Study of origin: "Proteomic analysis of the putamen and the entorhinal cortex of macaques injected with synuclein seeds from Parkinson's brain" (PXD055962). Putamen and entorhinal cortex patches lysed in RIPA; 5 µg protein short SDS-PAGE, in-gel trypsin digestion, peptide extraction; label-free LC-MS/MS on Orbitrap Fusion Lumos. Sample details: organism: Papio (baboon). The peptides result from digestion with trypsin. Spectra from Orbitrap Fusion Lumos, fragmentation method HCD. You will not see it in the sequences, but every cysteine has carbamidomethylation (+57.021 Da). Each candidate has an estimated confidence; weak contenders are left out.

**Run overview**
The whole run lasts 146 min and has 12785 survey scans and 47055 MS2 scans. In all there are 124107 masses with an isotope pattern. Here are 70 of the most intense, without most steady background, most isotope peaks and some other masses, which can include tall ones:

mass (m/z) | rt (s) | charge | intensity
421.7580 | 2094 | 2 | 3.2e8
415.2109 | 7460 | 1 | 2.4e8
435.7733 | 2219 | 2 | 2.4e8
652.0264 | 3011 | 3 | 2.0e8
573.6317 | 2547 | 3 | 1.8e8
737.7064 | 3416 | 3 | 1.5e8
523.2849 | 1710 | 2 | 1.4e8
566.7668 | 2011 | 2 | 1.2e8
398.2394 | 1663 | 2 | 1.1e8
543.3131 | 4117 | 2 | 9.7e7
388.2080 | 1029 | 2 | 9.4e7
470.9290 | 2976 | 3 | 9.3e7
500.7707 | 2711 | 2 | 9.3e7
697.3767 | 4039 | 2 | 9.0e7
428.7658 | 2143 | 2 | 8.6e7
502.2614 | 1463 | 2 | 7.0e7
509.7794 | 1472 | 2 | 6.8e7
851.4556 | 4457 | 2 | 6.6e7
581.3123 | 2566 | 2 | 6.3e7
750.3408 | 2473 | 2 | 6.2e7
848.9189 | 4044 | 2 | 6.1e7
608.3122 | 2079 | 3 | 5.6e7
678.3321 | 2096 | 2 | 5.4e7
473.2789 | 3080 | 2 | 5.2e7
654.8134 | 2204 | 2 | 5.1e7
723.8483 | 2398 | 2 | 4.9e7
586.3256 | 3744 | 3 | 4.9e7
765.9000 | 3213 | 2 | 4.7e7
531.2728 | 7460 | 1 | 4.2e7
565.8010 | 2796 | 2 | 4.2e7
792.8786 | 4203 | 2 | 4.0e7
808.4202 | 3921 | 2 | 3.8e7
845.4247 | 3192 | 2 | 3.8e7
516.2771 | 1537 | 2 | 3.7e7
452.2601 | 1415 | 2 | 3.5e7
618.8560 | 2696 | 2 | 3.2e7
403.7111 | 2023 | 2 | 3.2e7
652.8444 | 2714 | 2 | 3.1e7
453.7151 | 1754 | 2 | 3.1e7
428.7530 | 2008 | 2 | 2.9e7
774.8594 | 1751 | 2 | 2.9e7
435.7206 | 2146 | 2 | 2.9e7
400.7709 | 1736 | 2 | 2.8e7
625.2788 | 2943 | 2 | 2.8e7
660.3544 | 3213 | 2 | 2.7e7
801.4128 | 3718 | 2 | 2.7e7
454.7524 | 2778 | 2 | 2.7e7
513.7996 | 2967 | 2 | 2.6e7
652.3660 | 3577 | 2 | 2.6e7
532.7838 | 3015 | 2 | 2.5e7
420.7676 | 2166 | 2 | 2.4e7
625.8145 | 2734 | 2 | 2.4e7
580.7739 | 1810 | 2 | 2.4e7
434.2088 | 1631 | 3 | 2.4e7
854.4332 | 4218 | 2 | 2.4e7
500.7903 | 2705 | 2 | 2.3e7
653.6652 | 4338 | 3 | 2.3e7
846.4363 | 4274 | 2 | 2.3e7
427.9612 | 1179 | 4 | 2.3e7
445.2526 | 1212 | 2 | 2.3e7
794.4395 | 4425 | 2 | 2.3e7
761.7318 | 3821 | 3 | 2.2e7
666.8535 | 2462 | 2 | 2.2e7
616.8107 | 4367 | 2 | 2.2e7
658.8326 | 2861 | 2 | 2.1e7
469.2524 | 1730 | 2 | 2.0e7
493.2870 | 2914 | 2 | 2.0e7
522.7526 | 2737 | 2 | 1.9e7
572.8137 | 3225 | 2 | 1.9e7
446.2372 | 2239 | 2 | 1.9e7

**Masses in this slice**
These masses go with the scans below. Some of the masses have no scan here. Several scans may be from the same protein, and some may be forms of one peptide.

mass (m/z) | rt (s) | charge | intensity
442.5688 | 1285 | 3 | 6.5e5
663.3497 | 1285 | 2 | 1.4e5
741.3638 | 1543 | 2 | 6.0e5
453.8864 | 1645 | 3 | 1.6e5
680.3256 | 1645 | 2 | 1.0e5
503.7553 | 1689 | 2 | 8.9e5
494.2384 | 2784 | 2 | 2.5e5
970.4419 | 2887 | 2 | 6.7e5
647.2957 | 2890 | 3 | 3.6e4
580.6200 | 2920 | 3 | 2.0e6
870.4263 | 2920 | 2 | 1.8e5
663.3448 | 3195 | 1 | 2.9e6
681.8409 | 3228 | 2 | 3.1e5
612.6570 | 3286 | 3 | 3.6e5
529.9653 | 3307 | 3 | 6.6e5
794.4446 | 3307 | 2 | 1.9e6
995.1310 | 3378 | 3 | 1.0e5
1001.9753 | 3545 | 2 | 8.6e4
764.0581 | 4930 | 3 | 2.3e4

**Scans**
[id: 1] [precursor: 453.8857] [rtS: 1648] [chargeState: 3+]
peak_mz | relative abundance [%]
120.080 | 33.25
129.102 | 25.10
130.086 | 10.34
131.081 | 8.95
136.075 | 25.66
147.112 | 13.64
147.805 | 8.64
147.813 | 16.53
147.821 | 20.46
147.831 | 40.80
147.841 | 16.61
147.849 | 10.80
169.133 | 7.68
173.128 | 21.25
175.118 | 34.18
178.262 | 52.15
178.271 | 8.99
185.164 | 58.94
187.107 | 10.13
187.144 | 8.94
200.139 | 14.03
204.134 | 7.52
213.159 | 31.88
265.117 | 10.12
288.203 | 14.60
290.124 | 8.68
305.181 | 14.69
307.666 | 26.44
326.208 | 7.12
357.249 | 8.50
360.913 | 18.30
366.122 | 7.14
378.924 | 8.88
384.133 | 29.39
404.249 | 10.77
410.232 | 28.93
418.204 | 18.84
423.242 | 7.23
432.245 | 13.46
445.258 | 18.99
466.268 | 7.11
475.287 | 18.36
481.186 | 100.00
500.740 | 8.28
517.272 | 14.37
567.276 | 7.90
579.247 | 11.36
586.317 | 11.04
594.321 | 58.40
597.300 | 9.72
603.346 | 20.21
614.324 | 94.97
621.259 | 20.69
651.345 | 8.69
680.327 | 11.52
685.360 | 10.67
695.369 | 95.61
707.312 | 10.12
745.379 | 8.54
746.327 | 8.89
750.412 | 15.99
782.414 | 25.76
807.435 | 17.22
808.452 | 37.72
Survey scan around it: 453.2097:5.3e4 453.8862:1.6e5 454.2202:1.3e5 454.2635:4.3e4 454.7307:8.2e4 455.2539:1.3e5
Peak assignments: 175.118 is y1, 418.204 is y3, 517.272 is y4, 614.324 is y5, 307.666 is y5^2, 685.360 is y6, 782.414 is y7, 384.133 is b3, 481.186 is b4, 746.327 is b7, 597.300 is y5-17, 366.122 is b3-18, 680.327 is p^2
Candidate peptides:
  HMDPPPAPVQDR | 0.99
Protein: Microtubule associated protein 1B (MAP1B, A0A096NBM8, Papio anubis)

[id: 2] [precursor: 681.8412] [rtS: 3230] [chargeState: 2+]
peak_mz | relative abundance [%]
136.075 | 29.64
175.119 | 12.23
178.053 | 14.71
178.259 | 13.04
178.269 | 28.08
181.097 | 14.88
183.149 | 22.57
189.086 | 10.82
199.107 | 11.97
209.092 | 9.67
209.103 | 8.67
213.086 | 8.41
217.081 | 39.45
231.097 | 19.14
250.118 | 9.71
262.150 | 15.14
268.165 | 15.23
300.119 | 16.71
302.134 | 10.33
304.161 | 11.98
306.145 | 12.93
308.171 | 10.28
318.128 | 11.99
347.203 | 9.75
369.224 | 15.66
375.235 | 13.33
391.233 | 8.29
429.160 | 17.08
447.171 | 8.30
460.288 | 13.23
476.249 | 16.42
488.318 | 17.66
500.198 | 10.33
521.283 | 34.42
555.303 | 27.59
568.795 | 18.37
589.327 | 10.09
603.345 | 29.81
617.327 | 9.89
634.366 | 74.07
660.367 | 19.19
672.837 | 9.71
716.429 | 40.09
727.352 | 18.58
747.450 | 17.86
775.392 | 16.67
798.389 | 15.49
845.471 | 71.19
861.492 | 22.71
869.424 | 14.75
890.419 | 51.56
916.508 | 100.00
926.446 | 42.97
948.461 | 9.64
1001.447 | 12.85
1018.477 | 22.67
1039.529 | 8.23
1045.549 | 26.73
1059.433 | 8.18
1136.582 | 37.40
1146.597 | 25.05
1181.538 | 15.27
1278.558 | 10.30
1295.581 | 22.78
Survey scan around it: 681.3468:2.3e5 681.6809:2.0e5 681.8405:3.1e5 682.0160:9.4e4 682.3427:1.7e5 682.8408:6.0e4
Peak assignments: 175.119 is y1, 262.150 is y2, 375.235 is y3, 488.318 is y4, 603.345 is y5, 716.429 is y6, 845.471 is y7, 916.508 is y8, 1045.549 is y9, 1146.597 is y10, 217.081 is b2, 318.128 is b3, 447.171 is b4, 300.119 is b3-18, 429.160 is b4-18, 500.198 is b5-18, 189.086 is a2, 672.837 is p-18^2, 302.134 is int(TEA)
Candidate peptides:
  TDTEAELDLISR | 0.99
Protein: C-1-tetrahydrofolate synthase, cytoplasmic (A0A8I5NUH9, Papio anubis)
Probably mixed in: HAVVNLINYQDDAELATR, 3+, precursor 681.35. Ions: 209.103 is b2, 308.171 is b3, 347.203 is y3, 460.288 is y4, 521.283 is b5, 589.327 is y5, 634.366 is b6, 660.367 is y6, 747.450 is b7, 775.392 is y7, 861.492 is b8, 890.419 is y8, 1018.477 is y9, 1181.538 is y10, 1295.581 is y11

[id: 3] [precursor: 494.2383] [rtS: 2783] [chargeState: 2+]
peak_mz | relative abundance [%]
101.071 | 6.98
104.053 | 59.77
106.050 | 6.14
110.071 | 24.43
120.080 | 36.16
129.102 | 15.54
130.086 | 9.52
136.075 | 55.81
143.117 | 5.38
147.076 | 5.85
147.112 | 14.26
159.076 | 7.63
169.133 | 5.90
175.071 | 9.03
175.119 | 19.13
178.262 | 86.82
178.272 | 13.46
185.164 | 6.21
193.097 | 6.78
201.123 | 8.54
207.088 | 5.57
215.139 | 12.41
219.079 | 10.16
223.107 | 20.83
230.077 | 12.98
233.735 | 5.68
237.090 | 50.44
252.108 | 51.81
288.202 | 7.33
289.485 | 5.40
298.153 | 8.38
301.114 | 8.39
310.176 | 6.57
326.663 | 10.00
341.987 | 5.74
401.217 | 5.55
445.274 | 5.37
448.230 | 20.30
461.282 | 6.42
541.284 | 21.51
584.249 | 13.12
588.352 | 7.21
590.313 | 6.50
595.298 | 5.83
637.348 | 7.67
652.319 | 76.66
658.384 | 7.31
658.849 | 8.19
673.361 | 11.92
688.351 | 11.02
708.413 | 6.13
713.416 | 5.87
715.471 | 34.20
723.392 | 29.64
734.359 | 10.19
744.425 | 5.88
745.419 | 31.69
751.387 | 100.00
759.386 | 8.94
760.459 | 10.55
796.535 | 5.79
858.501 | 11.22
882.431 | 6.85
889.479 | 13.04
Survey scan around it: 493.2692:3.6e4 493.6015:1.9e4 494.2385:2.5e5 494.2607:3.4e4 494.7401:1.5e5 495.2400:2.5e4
Peak assignments: 106.050 is y1, 237.090 is y2, 252.108 is b2, 448.230 is b4, 595.298 is b5, 298.153 is b5^2, 652.319 is b6, 326.663 is b6^2, 751.387 is b7, 882.431 is b8, 219.079 is y2-18, 734.359 is b7-17, 723.392 is a7, 401.217 is int(PVFG), 104.053 is imm(M), 110.071 is imm(H), 120.080 is imm(F)
Candidate peptides:
  HNPVFGVMS | 0.99
Protein: Actin related protein 3 (A0A096NFB8, Papio anubis)

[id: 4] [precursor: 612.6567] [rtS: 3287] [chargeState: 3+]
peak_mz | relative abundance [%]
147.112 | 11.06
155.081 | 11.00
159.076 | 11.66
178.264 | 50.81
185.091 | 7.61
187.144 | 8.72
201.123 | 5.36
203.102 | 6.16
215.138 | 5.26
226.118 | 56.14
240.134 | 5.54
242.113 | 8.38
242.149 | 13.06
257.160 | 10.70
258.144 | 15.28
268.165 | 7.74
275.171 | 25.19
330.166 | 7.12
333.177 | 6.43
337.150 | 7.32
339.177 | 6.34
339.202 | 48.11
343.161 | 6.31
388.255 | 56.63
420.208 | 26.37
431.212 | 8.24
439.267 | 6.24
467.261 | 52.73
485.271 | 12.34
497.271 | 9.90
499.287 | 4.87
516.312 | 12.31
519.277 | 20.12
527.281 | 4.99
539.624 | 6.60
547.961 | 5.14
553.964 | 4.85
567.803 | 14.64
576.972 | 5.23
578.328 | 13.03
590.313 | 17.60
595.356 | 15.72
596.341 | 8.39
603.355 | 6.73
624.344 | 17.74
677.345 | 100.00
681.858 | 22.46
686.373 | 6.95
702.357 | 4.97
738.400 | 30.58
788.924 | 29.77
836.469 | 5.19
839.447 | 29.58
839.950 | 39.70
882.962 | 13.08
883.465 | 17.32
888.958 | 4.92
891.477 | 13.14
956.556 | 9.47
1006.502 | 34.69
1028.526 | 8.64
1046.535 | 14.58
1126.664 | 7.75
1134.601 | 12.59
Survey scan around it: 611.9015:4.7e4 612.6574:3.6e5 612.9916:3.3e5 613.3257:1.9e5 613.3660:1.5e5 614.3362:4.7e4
Peak assignments: 147.112 is y1, 333.177 is y3, 420.208 is y4, 519.277 is y5, 590.313 is y6, 677.345 is y7, 339.177 is y7^2, 891.477 is y9, 1006.502 is y10, 1134.601 is y11, 567.803 is y11^2, 624.344 is y12^2, 681.858 is y13^2, 738.400 is y14^2, 788.924 is y15^2, 839.447 is y16^2, 882.962 is y17^2, 159.076 is b2, 1046.535 is b10, 258.144 is y2-18, 242.113 is b3-18, 343.161 is b4-18, 1028.526 is b10-18, 185.091 is int(TT-18), 187.144 is int(TL-28), 201.123 is int(IS), 203.102 is int(TT), 215.138 is int(TL), 330.166 is int(TLD), 431.212 is int(TTLD), 839.950 is y16^2 iso1, 883.465 is y17^2 iso1
Candidate peptides:
  ASTTLDIKDTISAVSGEK | 0.99
Protein: Microtubule associated protein 1B (MAP1B, A0A096NBM8, Papio anubis)

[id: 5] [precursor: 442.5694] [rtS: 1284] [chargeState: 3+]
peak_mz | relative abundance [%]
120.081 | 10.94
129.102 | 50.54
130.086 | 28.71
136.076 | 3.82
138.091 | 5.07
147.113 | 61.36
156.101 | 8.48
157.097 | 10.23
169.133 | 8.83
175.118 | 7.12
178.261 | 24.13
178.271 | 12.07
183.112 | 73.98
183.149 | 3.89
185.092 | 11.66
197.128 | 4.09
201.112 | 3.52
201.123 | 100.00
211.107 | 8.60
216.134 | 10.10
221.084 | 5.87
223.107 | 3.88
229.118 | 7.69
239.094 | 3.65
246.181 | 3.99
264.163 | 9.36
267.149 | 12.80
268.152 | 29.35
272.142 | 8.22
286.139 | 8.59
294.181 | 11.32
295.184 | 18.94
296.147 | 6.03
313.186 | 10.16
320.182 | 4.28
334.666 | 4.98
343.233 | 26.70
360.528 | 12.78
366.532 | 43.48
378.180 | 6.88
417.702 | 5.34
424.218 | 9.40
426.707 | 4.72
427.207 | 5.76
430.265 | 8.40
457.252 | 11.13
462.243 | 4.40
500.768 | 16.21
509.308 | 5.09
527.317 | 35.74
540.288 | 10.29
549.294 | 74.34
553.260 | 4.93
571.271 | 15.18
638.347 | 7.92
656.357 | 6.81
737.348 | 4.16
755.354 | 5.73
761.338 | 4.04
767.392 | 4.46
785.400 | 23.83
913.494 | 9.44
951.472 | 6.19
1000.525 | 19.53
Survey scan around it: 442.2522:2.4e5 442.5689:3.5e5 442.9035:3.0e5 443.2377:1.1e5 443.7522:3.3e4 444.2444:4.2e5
Peak assignments: 147.113 is y1, 246.181 is y2, 343.233 is y3, 430.265 is y4, 527.317 is y5, 264.163 is y5^2, 656.357 is y6, 785.400 is y7, 913.494 is y8, 457.252 is y8^2, 1000.525 is y9, 500.768 is y9^2, 549.294 is y10^2, 366.532 is y10^3, 229.118 is b2, 129.102 is y1-18, 130.086 is y1-17, 509.308 is y5-18, 638.347 is y6-18, 767.392 is y7-18, 540.288 is y10-18^2, 211.107 is b2-18, 201.123 is a2, 157.097 is int(PS-28), 169.133 is int(VP-28), 185.092 is int(PS), 197.128 is int(VP), 216.134 is int(SK), 313.186 is int(PSK), 571.271 is int(PSKEE)
Candidate peptides:
  EVPSKEEPSPVK | 0.99
Protein: Microtubule associated protein 1B (MAP1B, A0A096NBM8, Papio anubis)

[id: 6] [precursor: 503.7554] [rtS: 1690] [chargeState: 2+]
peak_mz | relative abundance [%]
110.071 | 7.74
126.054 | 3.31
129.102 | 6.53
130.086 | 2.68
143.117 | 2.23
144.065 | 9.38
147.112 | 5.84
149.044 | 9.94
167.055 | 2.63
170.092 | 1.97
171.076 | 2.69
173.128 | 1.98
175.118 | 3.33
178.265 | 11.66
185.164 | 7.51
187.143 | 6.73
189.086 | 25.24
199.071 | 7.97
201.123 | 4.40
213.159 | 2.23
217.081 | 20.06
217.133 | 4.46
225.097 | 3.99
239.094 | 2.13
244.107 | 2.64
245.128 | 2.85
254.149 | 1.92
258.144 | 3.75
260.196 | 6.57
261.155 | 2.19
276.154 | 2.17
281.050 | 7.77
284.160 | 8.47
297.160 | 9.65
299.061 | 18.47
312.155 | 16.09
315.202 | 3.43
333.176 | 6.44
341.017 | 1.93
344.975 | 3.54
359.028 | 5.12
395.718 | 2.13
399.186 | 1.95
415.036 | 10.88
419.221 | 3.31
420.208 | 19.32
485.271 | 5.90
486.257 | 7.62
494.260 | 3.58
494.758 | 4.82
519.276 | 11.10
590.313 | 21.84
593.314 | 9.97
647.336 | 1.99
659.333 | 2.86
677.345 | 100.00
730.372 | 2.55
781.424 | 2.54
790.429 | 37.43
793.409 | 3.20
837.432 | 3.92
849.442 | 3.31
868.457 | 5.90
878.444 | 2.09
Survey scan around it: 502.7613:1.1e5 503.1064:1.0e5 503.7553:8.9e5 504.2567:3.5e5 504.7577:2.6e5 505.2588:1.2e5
Against scan 4, this peptide measures about 829.45 Da lighter. The peaks in common include that scan's y1, y3, y4, y5, y6 and y7. Moved by the same mass: scan 4's b10 to 217.081 (b2 here).
Peak assignments: 147.112 is y1, 276.154 is y2, 333.176 is y3, 420.208 is y4, 519.276 is y5, 590.313 is y6, 677.345 is y7, 790.429 is y8, 395.718 is y8^2, 217.081 is b2, 129.102 is y1-18, 130.086 is y1-17, 258.144 is y2-18, 659.333 is y7-18, 199.071 is b2-18, 312.155 is b3-18, 399.186 is b4-18, 189.086 is a2, 173.128 is int(IS-28), 201.123 is int(IS)
Candidate peptides:
  DTISAVSGEK | 0.99
Protein: Microtubule associated protein 1B (MAP1B, A0A096NBM8, Papio anubis)

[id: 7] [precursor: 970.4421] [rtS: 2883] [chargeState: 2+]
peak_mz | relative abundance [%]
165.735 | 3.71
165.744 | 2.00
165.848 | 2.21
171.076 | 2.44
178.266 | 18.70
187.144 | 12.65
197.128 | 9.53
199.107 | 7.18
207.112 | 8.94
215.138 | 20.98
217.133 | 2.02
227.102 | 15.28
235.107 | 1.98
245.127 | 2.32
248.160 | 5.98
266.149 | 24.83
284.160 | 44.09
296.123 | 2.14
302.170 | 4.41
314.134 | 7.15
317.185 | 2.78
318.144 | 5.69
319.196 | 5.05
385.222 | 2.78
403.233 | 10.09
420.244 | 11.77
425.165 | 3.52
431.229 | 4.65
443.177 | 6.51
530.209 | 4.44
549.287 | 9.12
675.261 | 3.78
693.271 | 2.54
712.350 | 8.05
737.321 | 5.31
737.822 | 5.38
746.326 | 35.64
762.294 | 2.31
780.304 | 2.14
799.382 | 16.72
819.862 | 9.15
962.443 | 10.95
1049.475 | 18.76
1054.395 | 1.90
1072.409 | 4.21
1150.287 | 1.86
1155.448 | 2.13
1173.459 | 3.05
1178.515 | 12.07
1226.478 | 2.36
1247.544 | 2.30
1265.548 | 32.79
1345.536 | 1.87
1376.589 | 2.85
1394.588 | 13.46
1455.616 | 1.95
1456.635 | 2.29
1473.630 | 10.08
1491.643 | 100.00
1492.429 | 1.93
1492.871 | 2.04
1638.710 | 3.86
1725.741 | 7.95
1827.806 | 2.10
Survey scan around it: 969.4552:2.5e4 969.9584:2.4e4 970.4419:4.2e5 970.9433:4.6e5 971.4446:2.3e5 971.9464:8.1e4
Peak assignments: 248.160 is y2, 319.196 is y3, 420.244 is y4, 549.287 is y5, 712.350 is y6, 799.382 is y7, 962.443 is y8, 1049.475 is y9, 1178.515 is y10, 1265.548 is y11, 1394.588 is y12, 1491.643 is y13, 746.326 is y13^2, 1638.710 is y14, 819.862 is y14^2, 1725.741 is y15, 215.138 is b2, 302.170 is b3, 1247.544 is y11-18, 1376.589 is y12-18, 1473.630 is y13-18, 737.321 is y13-18^2, 197.128 is b2-18, 284.160 is b3-18, 431.229 is b4-18, 187.144 is a2, 199.107 is int(PE-28), 207.112 is int(SF-28), 217.133 is int(FP-28), 227.102 is int(PE), 235.107 is int(SF), 245.127 is int(FP), 296.123 is int(PES-18), 314.134 is int(PES), 443.177 is int(PESE), 530.209 is int(PESES), 693.271 is int(PESESY), 737.822 is y13-18^2 iso1
Candidate peptides:
  ITSFPESESYSYETATK | 0.99
Protein: Microtubule associated protein 1B (MAP1B, A0A096NBM8, Papio anubis)

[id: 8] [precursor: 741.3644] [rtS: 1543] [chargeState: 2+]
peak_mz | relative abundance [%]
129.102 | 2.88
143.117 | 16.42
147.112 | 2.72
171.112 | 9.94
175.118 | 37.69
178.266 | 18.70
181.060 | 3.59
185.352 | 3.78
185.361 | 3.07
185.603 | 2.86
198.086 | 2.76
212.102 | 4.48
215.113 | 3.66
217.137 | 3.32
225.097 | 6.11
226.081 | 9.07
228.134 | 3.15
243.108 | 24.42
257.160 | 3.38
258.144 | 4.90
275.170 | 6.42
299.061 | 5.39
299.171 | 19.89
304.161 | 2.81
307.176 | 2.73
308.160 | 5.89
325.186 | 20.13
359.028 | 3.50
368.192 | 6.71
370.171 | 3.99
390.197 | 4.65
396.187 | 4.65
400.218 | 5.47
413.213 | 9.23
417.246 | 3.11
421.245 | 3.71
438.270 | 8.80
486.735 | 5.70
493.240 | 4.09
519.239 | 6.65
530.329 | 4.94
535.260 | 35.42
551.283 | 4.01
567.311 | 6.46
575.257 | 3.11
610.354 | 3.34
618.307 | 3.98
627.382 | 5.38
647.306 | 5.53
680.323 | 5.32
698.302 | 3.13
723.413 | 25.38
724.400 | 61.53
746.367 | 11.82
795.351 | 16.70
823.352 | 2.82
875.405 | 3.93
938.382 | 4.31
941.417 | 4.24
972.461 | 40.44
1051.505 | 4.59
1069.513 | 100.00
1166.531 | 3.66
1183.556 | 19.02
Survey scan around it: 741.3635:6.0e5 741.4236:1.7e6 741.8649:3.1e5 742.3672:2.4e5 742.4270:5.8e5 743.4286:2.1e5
Peak assignments: 147.112 is y1, 275.170 is y2, 390.197 is y3, 519.239 is y4, 618.307 is y5, 746.367 is y7, 875.405 is y8, 972.461 is y9, 486.735 is y9^2, 1069.513 is y10, 535.260 is y10^2, 1183.556 is y11, 171.112 is b2, 299.171 is b3, 413.213 is b4, 129.102 is y1-18, 257.160 is y2-18, 258.144 is y2-17, 1051.505 is y10-18, 1166.531 is y11-17, 647.306 is y12-18^2, 396.187 is b4-17, 493.240 is b5-17, 143.117 is a2, 212.102 is int(NP), 215.113 is int(QN-28), 228.134 is int(VQ), 243.108 is int(QN), 551.283 is int(PPEGAV)
Candidate peptides:
  AVQNPPEGAVEDQK | 0.99
Protein: Phosphodiesterase (PDE2A, A0A2I3MVC2, Papio anubis)

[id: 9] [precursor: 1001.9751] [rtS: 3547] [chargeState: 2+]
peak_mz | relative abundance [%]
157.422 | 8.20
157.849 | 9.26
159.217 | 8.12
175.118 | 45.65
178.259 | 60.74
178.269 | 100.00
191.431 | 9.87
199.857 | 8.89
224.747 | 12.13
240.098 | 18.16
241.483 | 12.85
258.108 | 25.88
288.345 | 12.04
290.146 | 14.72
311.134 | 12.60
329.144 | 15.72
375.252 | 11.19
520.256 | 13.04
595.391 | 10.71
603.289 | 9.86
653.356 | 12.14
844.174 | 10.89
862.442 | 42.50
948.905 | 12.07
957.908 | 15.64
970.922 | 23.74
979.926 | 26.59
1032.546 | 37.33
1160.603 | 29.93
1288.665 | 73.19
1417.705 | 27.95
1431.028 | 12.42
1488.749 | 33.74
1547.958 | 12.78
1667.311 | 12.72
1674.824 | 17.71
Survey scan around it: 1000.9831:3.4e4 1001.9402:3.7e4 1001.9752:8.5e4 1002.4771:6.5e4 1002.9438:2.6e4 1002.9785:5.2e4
Peak assignments: 175.118 is y1, 290.146 is y2, 520.256 is y4, 862.442 is y7, 1032.546 is y9, 1160.603 is y10, 1288.665 is y12, 1417.705 is y13, 1488.749 is y14, 1674.824 is y16, 258.108 is b2, 329.144 is b3, 240.098 is b2-18, 311.134 is b3-18
Candidate peptides:
  EQAGEAEGAQAVTQLMVDR | 0.99
Protein: AP-3 complex subunit delta (AP3D1, A0A0A0MVH6, Papio anubis)

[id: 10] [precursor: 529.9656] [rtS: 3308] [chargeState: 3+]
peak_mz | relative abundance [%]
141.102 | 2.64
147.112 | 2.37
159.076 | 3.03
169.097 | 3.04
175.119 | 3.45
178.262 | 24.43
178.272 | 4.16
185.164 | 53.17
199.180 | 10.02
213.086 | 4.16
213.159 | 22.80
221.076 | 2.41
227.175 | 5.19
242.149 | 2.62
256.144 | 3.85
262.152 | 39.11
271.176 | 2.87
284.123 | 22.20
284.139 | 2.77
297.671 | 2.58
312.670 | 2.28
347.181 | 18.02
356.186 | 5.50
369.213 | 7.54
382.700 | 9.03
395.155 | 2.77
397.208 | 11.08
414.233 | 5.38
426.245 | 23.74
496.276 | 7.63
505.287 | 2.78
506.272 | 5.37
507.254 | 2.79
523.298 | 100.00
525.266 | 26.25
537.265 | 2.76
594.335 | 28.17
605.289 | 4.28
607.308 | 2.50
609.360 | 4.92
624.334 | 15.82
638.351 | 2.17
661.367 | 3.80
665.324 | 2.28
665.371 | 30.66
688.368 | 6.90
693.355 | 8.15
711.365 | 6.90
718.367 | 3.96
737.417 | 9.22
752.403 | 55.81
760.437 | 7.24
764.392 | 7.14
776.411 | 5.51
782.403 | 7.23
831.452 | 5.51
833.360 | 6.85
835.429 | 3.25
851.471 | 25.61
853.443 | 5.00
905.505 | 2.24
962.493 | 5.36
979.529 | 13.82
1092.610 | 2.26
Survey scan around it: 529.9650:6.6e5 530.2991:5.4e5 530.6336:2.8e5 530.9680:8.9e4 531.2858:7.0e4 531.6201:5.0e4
Peak assignments: 175.119 is y1, 426.245 is y4, 523.298 is y5, 262.152 is y5^2, 594.335 is y6, 297.671 is y6^2, 665.371 is y7, 752.403 is y8, 851.471 is y9, 979.529 is y10, 1092.610 is y11, 688.368 is y14^2, 213.159 is b2, 496.276 is b5, 609.360 is b6, 737.417 is b7, 506.272 is y5-17, 905.505 is b9-18, 185.164 is a2, 141.102 is int(AP-28), 159.076 is int(SA), 169.097 is int(AP), 213.086 is int(PD), 242.149 is int(LQ), 284.123 is int(PDA), 397.208 is int(LPDA), 525.266 is int(PDALQ), 624.334 is int(PDALQV)
Candidate peptides:
  VLPDALQVSAAPPGPR | 0.99
Protein: Immunoglobulin superfamily member 8 (IGSF8, A0A8I5N8E1, Papio anubis)

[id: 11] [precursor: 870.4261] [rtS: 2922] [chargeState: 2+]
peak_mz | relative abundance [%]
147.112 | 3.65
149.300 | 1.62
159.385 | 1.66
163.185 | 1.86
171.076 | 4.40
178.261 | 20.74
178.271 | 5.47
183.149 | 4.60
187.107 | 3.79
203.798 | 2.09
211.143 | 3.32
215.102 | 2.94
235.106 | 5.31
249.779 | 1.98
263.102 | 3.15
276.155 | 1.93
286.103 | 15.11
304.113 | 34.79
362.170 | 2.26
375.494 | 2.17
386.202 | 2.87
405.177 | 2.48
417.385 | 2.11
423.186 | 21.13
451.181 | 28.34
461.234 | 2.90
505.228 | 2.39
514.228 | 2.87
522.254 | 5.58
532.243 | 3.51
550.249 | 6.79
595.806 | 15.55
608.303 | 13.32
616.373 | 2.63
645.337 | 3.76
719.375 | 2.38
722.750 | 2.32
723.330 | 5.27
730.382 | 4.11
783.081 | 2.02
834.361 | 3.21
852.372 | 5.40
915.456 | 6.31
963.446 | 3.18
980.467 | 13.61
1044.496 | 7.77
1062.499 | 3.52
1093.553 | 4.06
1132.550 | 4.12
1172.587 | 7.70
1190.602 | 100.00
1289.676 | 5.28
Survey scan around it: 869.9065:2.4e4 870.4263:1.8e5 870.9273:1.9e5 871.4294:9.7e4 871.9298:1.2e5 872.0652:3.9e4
Peak assignments: 147.112 is y1, 276.155 is y2, 461.234 is y4, 608.303 is y5, 723.330 is y6, 852.372 is y7, 980.467 is y8, 1093.553 is y9, 1190.602 is y10, 595.806 is y10^2, 1289.676 is y11, 645.337 is y11^2, 304.113 is b3, 451.181 is b4, 550.249 is b5, 1132.550 is b10, 386.202 is y3-18, 834.361 is y7-18, 963.446 is y8-17, 1172.587 is y10-18, 171.076 is b2-18, 286.103 is b3-18, 532.243 is b5-18, 423.186 is a4, 522.254 is a5, 183.149 is int(PI-28), 211.143 is int(PI), 235.106 is int(DF-28), 263.102 is int(DF), 362.170 is int(DFV)
Candidate peptides:
  STDFVPIKEDFGQEK | 0.99
Protein: Microtubule associated protein 1B (MAP1B, A0A096NBM8, Papio anubis)

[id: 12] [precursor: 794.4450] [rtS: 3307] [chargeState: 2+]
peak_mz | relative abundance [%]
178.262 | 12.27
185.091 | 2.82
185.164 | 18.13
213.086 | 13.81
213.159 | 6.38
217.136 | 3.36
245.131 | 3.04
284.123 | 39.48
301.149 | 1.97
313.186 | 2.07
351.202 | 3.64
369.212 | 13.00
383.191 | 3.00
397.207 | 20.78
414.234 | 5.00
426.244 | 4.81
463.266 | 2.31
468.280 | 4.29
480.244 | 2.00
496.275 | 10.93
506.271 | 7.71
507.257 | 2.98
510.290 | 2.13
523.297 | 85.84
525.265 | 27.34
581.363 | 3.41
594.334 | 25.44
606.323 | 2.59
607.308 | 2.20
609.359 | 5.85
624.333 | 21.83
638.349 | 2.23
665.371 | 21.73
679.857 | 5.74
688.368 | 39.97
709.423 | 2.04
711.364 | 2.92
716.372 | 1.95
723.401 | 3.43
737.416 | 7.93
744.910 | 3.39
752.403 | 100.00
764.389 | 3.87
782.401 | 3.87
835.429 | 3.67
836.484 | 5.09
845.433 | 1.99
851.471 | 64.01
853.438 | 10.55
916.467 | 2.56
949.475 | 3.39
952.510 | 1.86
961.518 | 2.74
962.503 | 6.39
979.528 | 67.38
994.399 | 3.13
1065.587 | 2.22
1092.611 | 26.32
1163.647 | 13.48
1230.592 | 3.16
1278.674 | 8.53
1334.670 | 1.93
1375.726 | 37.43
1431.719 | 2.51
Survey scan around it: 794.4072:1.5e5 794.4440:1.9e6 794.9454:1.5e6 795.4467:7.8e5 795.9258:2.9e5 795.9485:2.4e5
Same neutral mass as scan 10, in a different charge state and at about the same time. The peaks in common include that scan's y5, y6, y7, y8, y9, y10, y11 and y14^2.
Peak assignments: 426.244 is y4, 523.297 is y5, 594.334 is y6, 665.371 is y7, 752.403 is y8, 851.471 is y9, 979.528 is y10, 1092.611 is y11, 1163.647 is y12, 1278.674 is y13, 1375.726 is y14, 688.368 is y14^2, 744.910 is y15^2, 213.159 is b2, 496.275 is b5, 609.359 is b6, 737.416 is b7, 836.484 is b8, 1065.587 is b11, 506.271 is y5-17, 961.518 is y10-18, 962.503 is y10-17, 679.857 is y14-17^2, 185.164 is a2, 468.280 is a5, 581.363 is a6, 709.423 is a7, 185.091 is int(PD-28), 213.086 is int(PD), 284.123 is int(PDA), 313.186 is int(ALQ), 397.207 is int(LPDA), 525.265 is int(PDALQ), 624.333 is int(PDALQV)
Candidate peptides:
  VLPDALQVSAAPPGPR | 0.99
Protein: Immunoglobulin superfamily member 8 (IGSF8, A0A8I5N8E1, Papio anubis)

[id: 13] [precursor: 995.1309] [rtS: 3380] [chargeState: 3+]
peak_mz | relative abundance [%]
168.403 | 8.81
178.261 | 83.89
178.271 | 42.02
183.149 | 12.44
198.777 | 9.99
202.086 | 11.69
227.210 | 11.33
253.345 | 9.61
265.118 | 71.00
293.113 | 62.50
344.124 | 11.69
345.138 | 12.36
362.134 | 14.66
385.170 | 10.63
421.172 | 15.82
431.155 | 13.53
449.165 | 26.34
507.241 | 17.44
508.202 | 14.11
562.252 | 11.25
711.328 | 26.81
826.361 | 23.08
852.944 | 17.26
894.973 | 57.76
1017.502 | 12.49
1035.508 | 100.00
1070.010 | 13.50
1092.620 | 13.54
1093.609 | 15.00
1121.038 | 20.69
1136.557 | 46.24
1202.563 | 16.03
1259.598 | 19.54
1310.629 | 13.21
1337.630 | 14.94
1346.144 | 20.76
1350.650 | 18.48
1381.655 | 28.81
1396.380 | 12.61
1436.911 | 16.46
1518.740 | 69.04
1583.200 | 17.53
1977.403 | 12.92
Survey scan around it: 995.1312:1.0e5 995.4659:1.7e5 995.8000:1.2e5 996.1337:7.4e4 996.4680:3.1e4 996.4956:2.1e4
Peak assignments: 507.241 is y5, 711.328 is y7, 1035.508 is y10, 1136.557 is y11, 1350.650 is y13, 1518.740 is y15, 1121.038 is y21^2, 1202.563 is y22^2, 1346.144 is y25^2, 293.113 is b2, 1017.502 is y10-18, 1337.630 is y25-17^2, 362.134 is b3-18, 449.165 is b4-18, 562.252 is b5-18, 265.118 is a2, 345.138 is int(SQE), 421.172 is int(QEY), 508.202 is int(YSQE)
Candidate peptides:
  YESSLYSQEYSKPADVTPLNGFSEGSK | 0.90
Protein: Microtubule associated protein 1B (MAP1B, A0A096NBM8, Papio anubis)

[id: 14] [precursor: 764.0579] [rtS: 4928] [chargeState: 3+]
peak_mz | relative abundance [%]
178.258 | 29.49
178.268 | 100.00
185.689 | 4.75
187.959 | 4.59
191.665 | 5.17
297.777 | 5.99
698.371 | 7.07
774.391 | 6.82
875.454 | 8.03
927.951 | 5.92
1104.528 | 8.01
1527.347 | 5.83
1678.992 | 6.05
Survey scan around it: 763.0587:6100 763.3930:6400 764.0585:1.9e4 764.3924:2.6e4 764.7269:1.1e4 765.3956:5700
Peak assignments: 774.391 is y7, 1104.528 is y10, 875.454 is b8
Candidate peptides:
  VLGEEISFPLTGCLGQVVEDK | 0.60
Protein: Phosphodiesterase (PDE2A, A0A2I3MVC2, Papio anubis), if the peptide is right

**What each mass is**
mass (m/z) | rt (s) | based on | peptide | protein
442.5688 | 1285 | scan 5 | EVPSKEEPSPVK | MAP1B
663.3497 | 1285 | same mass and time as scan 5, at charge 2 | EVPSKEEPSPVK | MAP1B
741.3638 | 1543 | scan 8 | AVQNPPEGAVEDQK | PDE2A
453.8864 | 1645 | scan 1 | HMDPPPAPVQDR | MAP1B
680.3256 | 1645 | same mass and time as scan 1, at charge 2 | HMDPPPAPVQDR | MAP1B
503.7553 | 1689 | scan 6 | DTISAVSGEK | MAP1B
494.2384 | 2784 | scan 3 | HNPVFGVMS | Actin related protein 3 (A0A096NFB8)
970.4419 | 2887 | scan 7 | ITSFPESESYSYETATK | MAP1B
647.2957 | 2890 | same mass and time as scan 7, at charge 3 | ITSFPESESYSYETATK | MAP1B
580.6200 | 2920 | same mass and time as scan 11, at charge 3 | STDFVPIKEDFGQEK | MAP1B
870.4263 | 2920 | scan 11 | STDFVPIKEDFGQEK | MAP1B
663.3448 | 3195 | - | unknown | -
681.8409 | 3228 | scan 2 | TDTEAELDLISR | C-1-tetrahydrofolate synthase, cytoplasmic (A0A8I5NUH9)
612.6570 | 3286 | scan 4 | ASTTLDIKDTISAVSGEK | MAP1B
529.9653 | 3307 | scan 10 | VLPDALQVSAAPPGPR | IGSF8
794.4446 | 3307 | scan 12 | VLPDALQVSAAPPGPR | IGSF8
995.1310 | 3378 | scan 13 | YESSLYSQEYSKPADVTPLNGFSEGSK | MAP1B
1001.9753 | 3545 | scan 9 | EQAGEAEGAQAVTQLMVDR | AP3D1
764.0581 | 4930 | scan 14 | VLGEEISFPLTGCLGQVVEDK (uncertain) | PDE2A, if the peptide is right

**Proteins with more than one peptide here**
- Scans 1, 4, 5, 6, 7, 11 and 13: 7 peptides of Microtubule associated protein 1B (MAP1B, A0A096NBM8, Papio anubis). These scans cover residues 722-733, 1281-1307, 1349-1366, 1578-1592, 2130-2146 and 2313-2324 of its 2584 residues.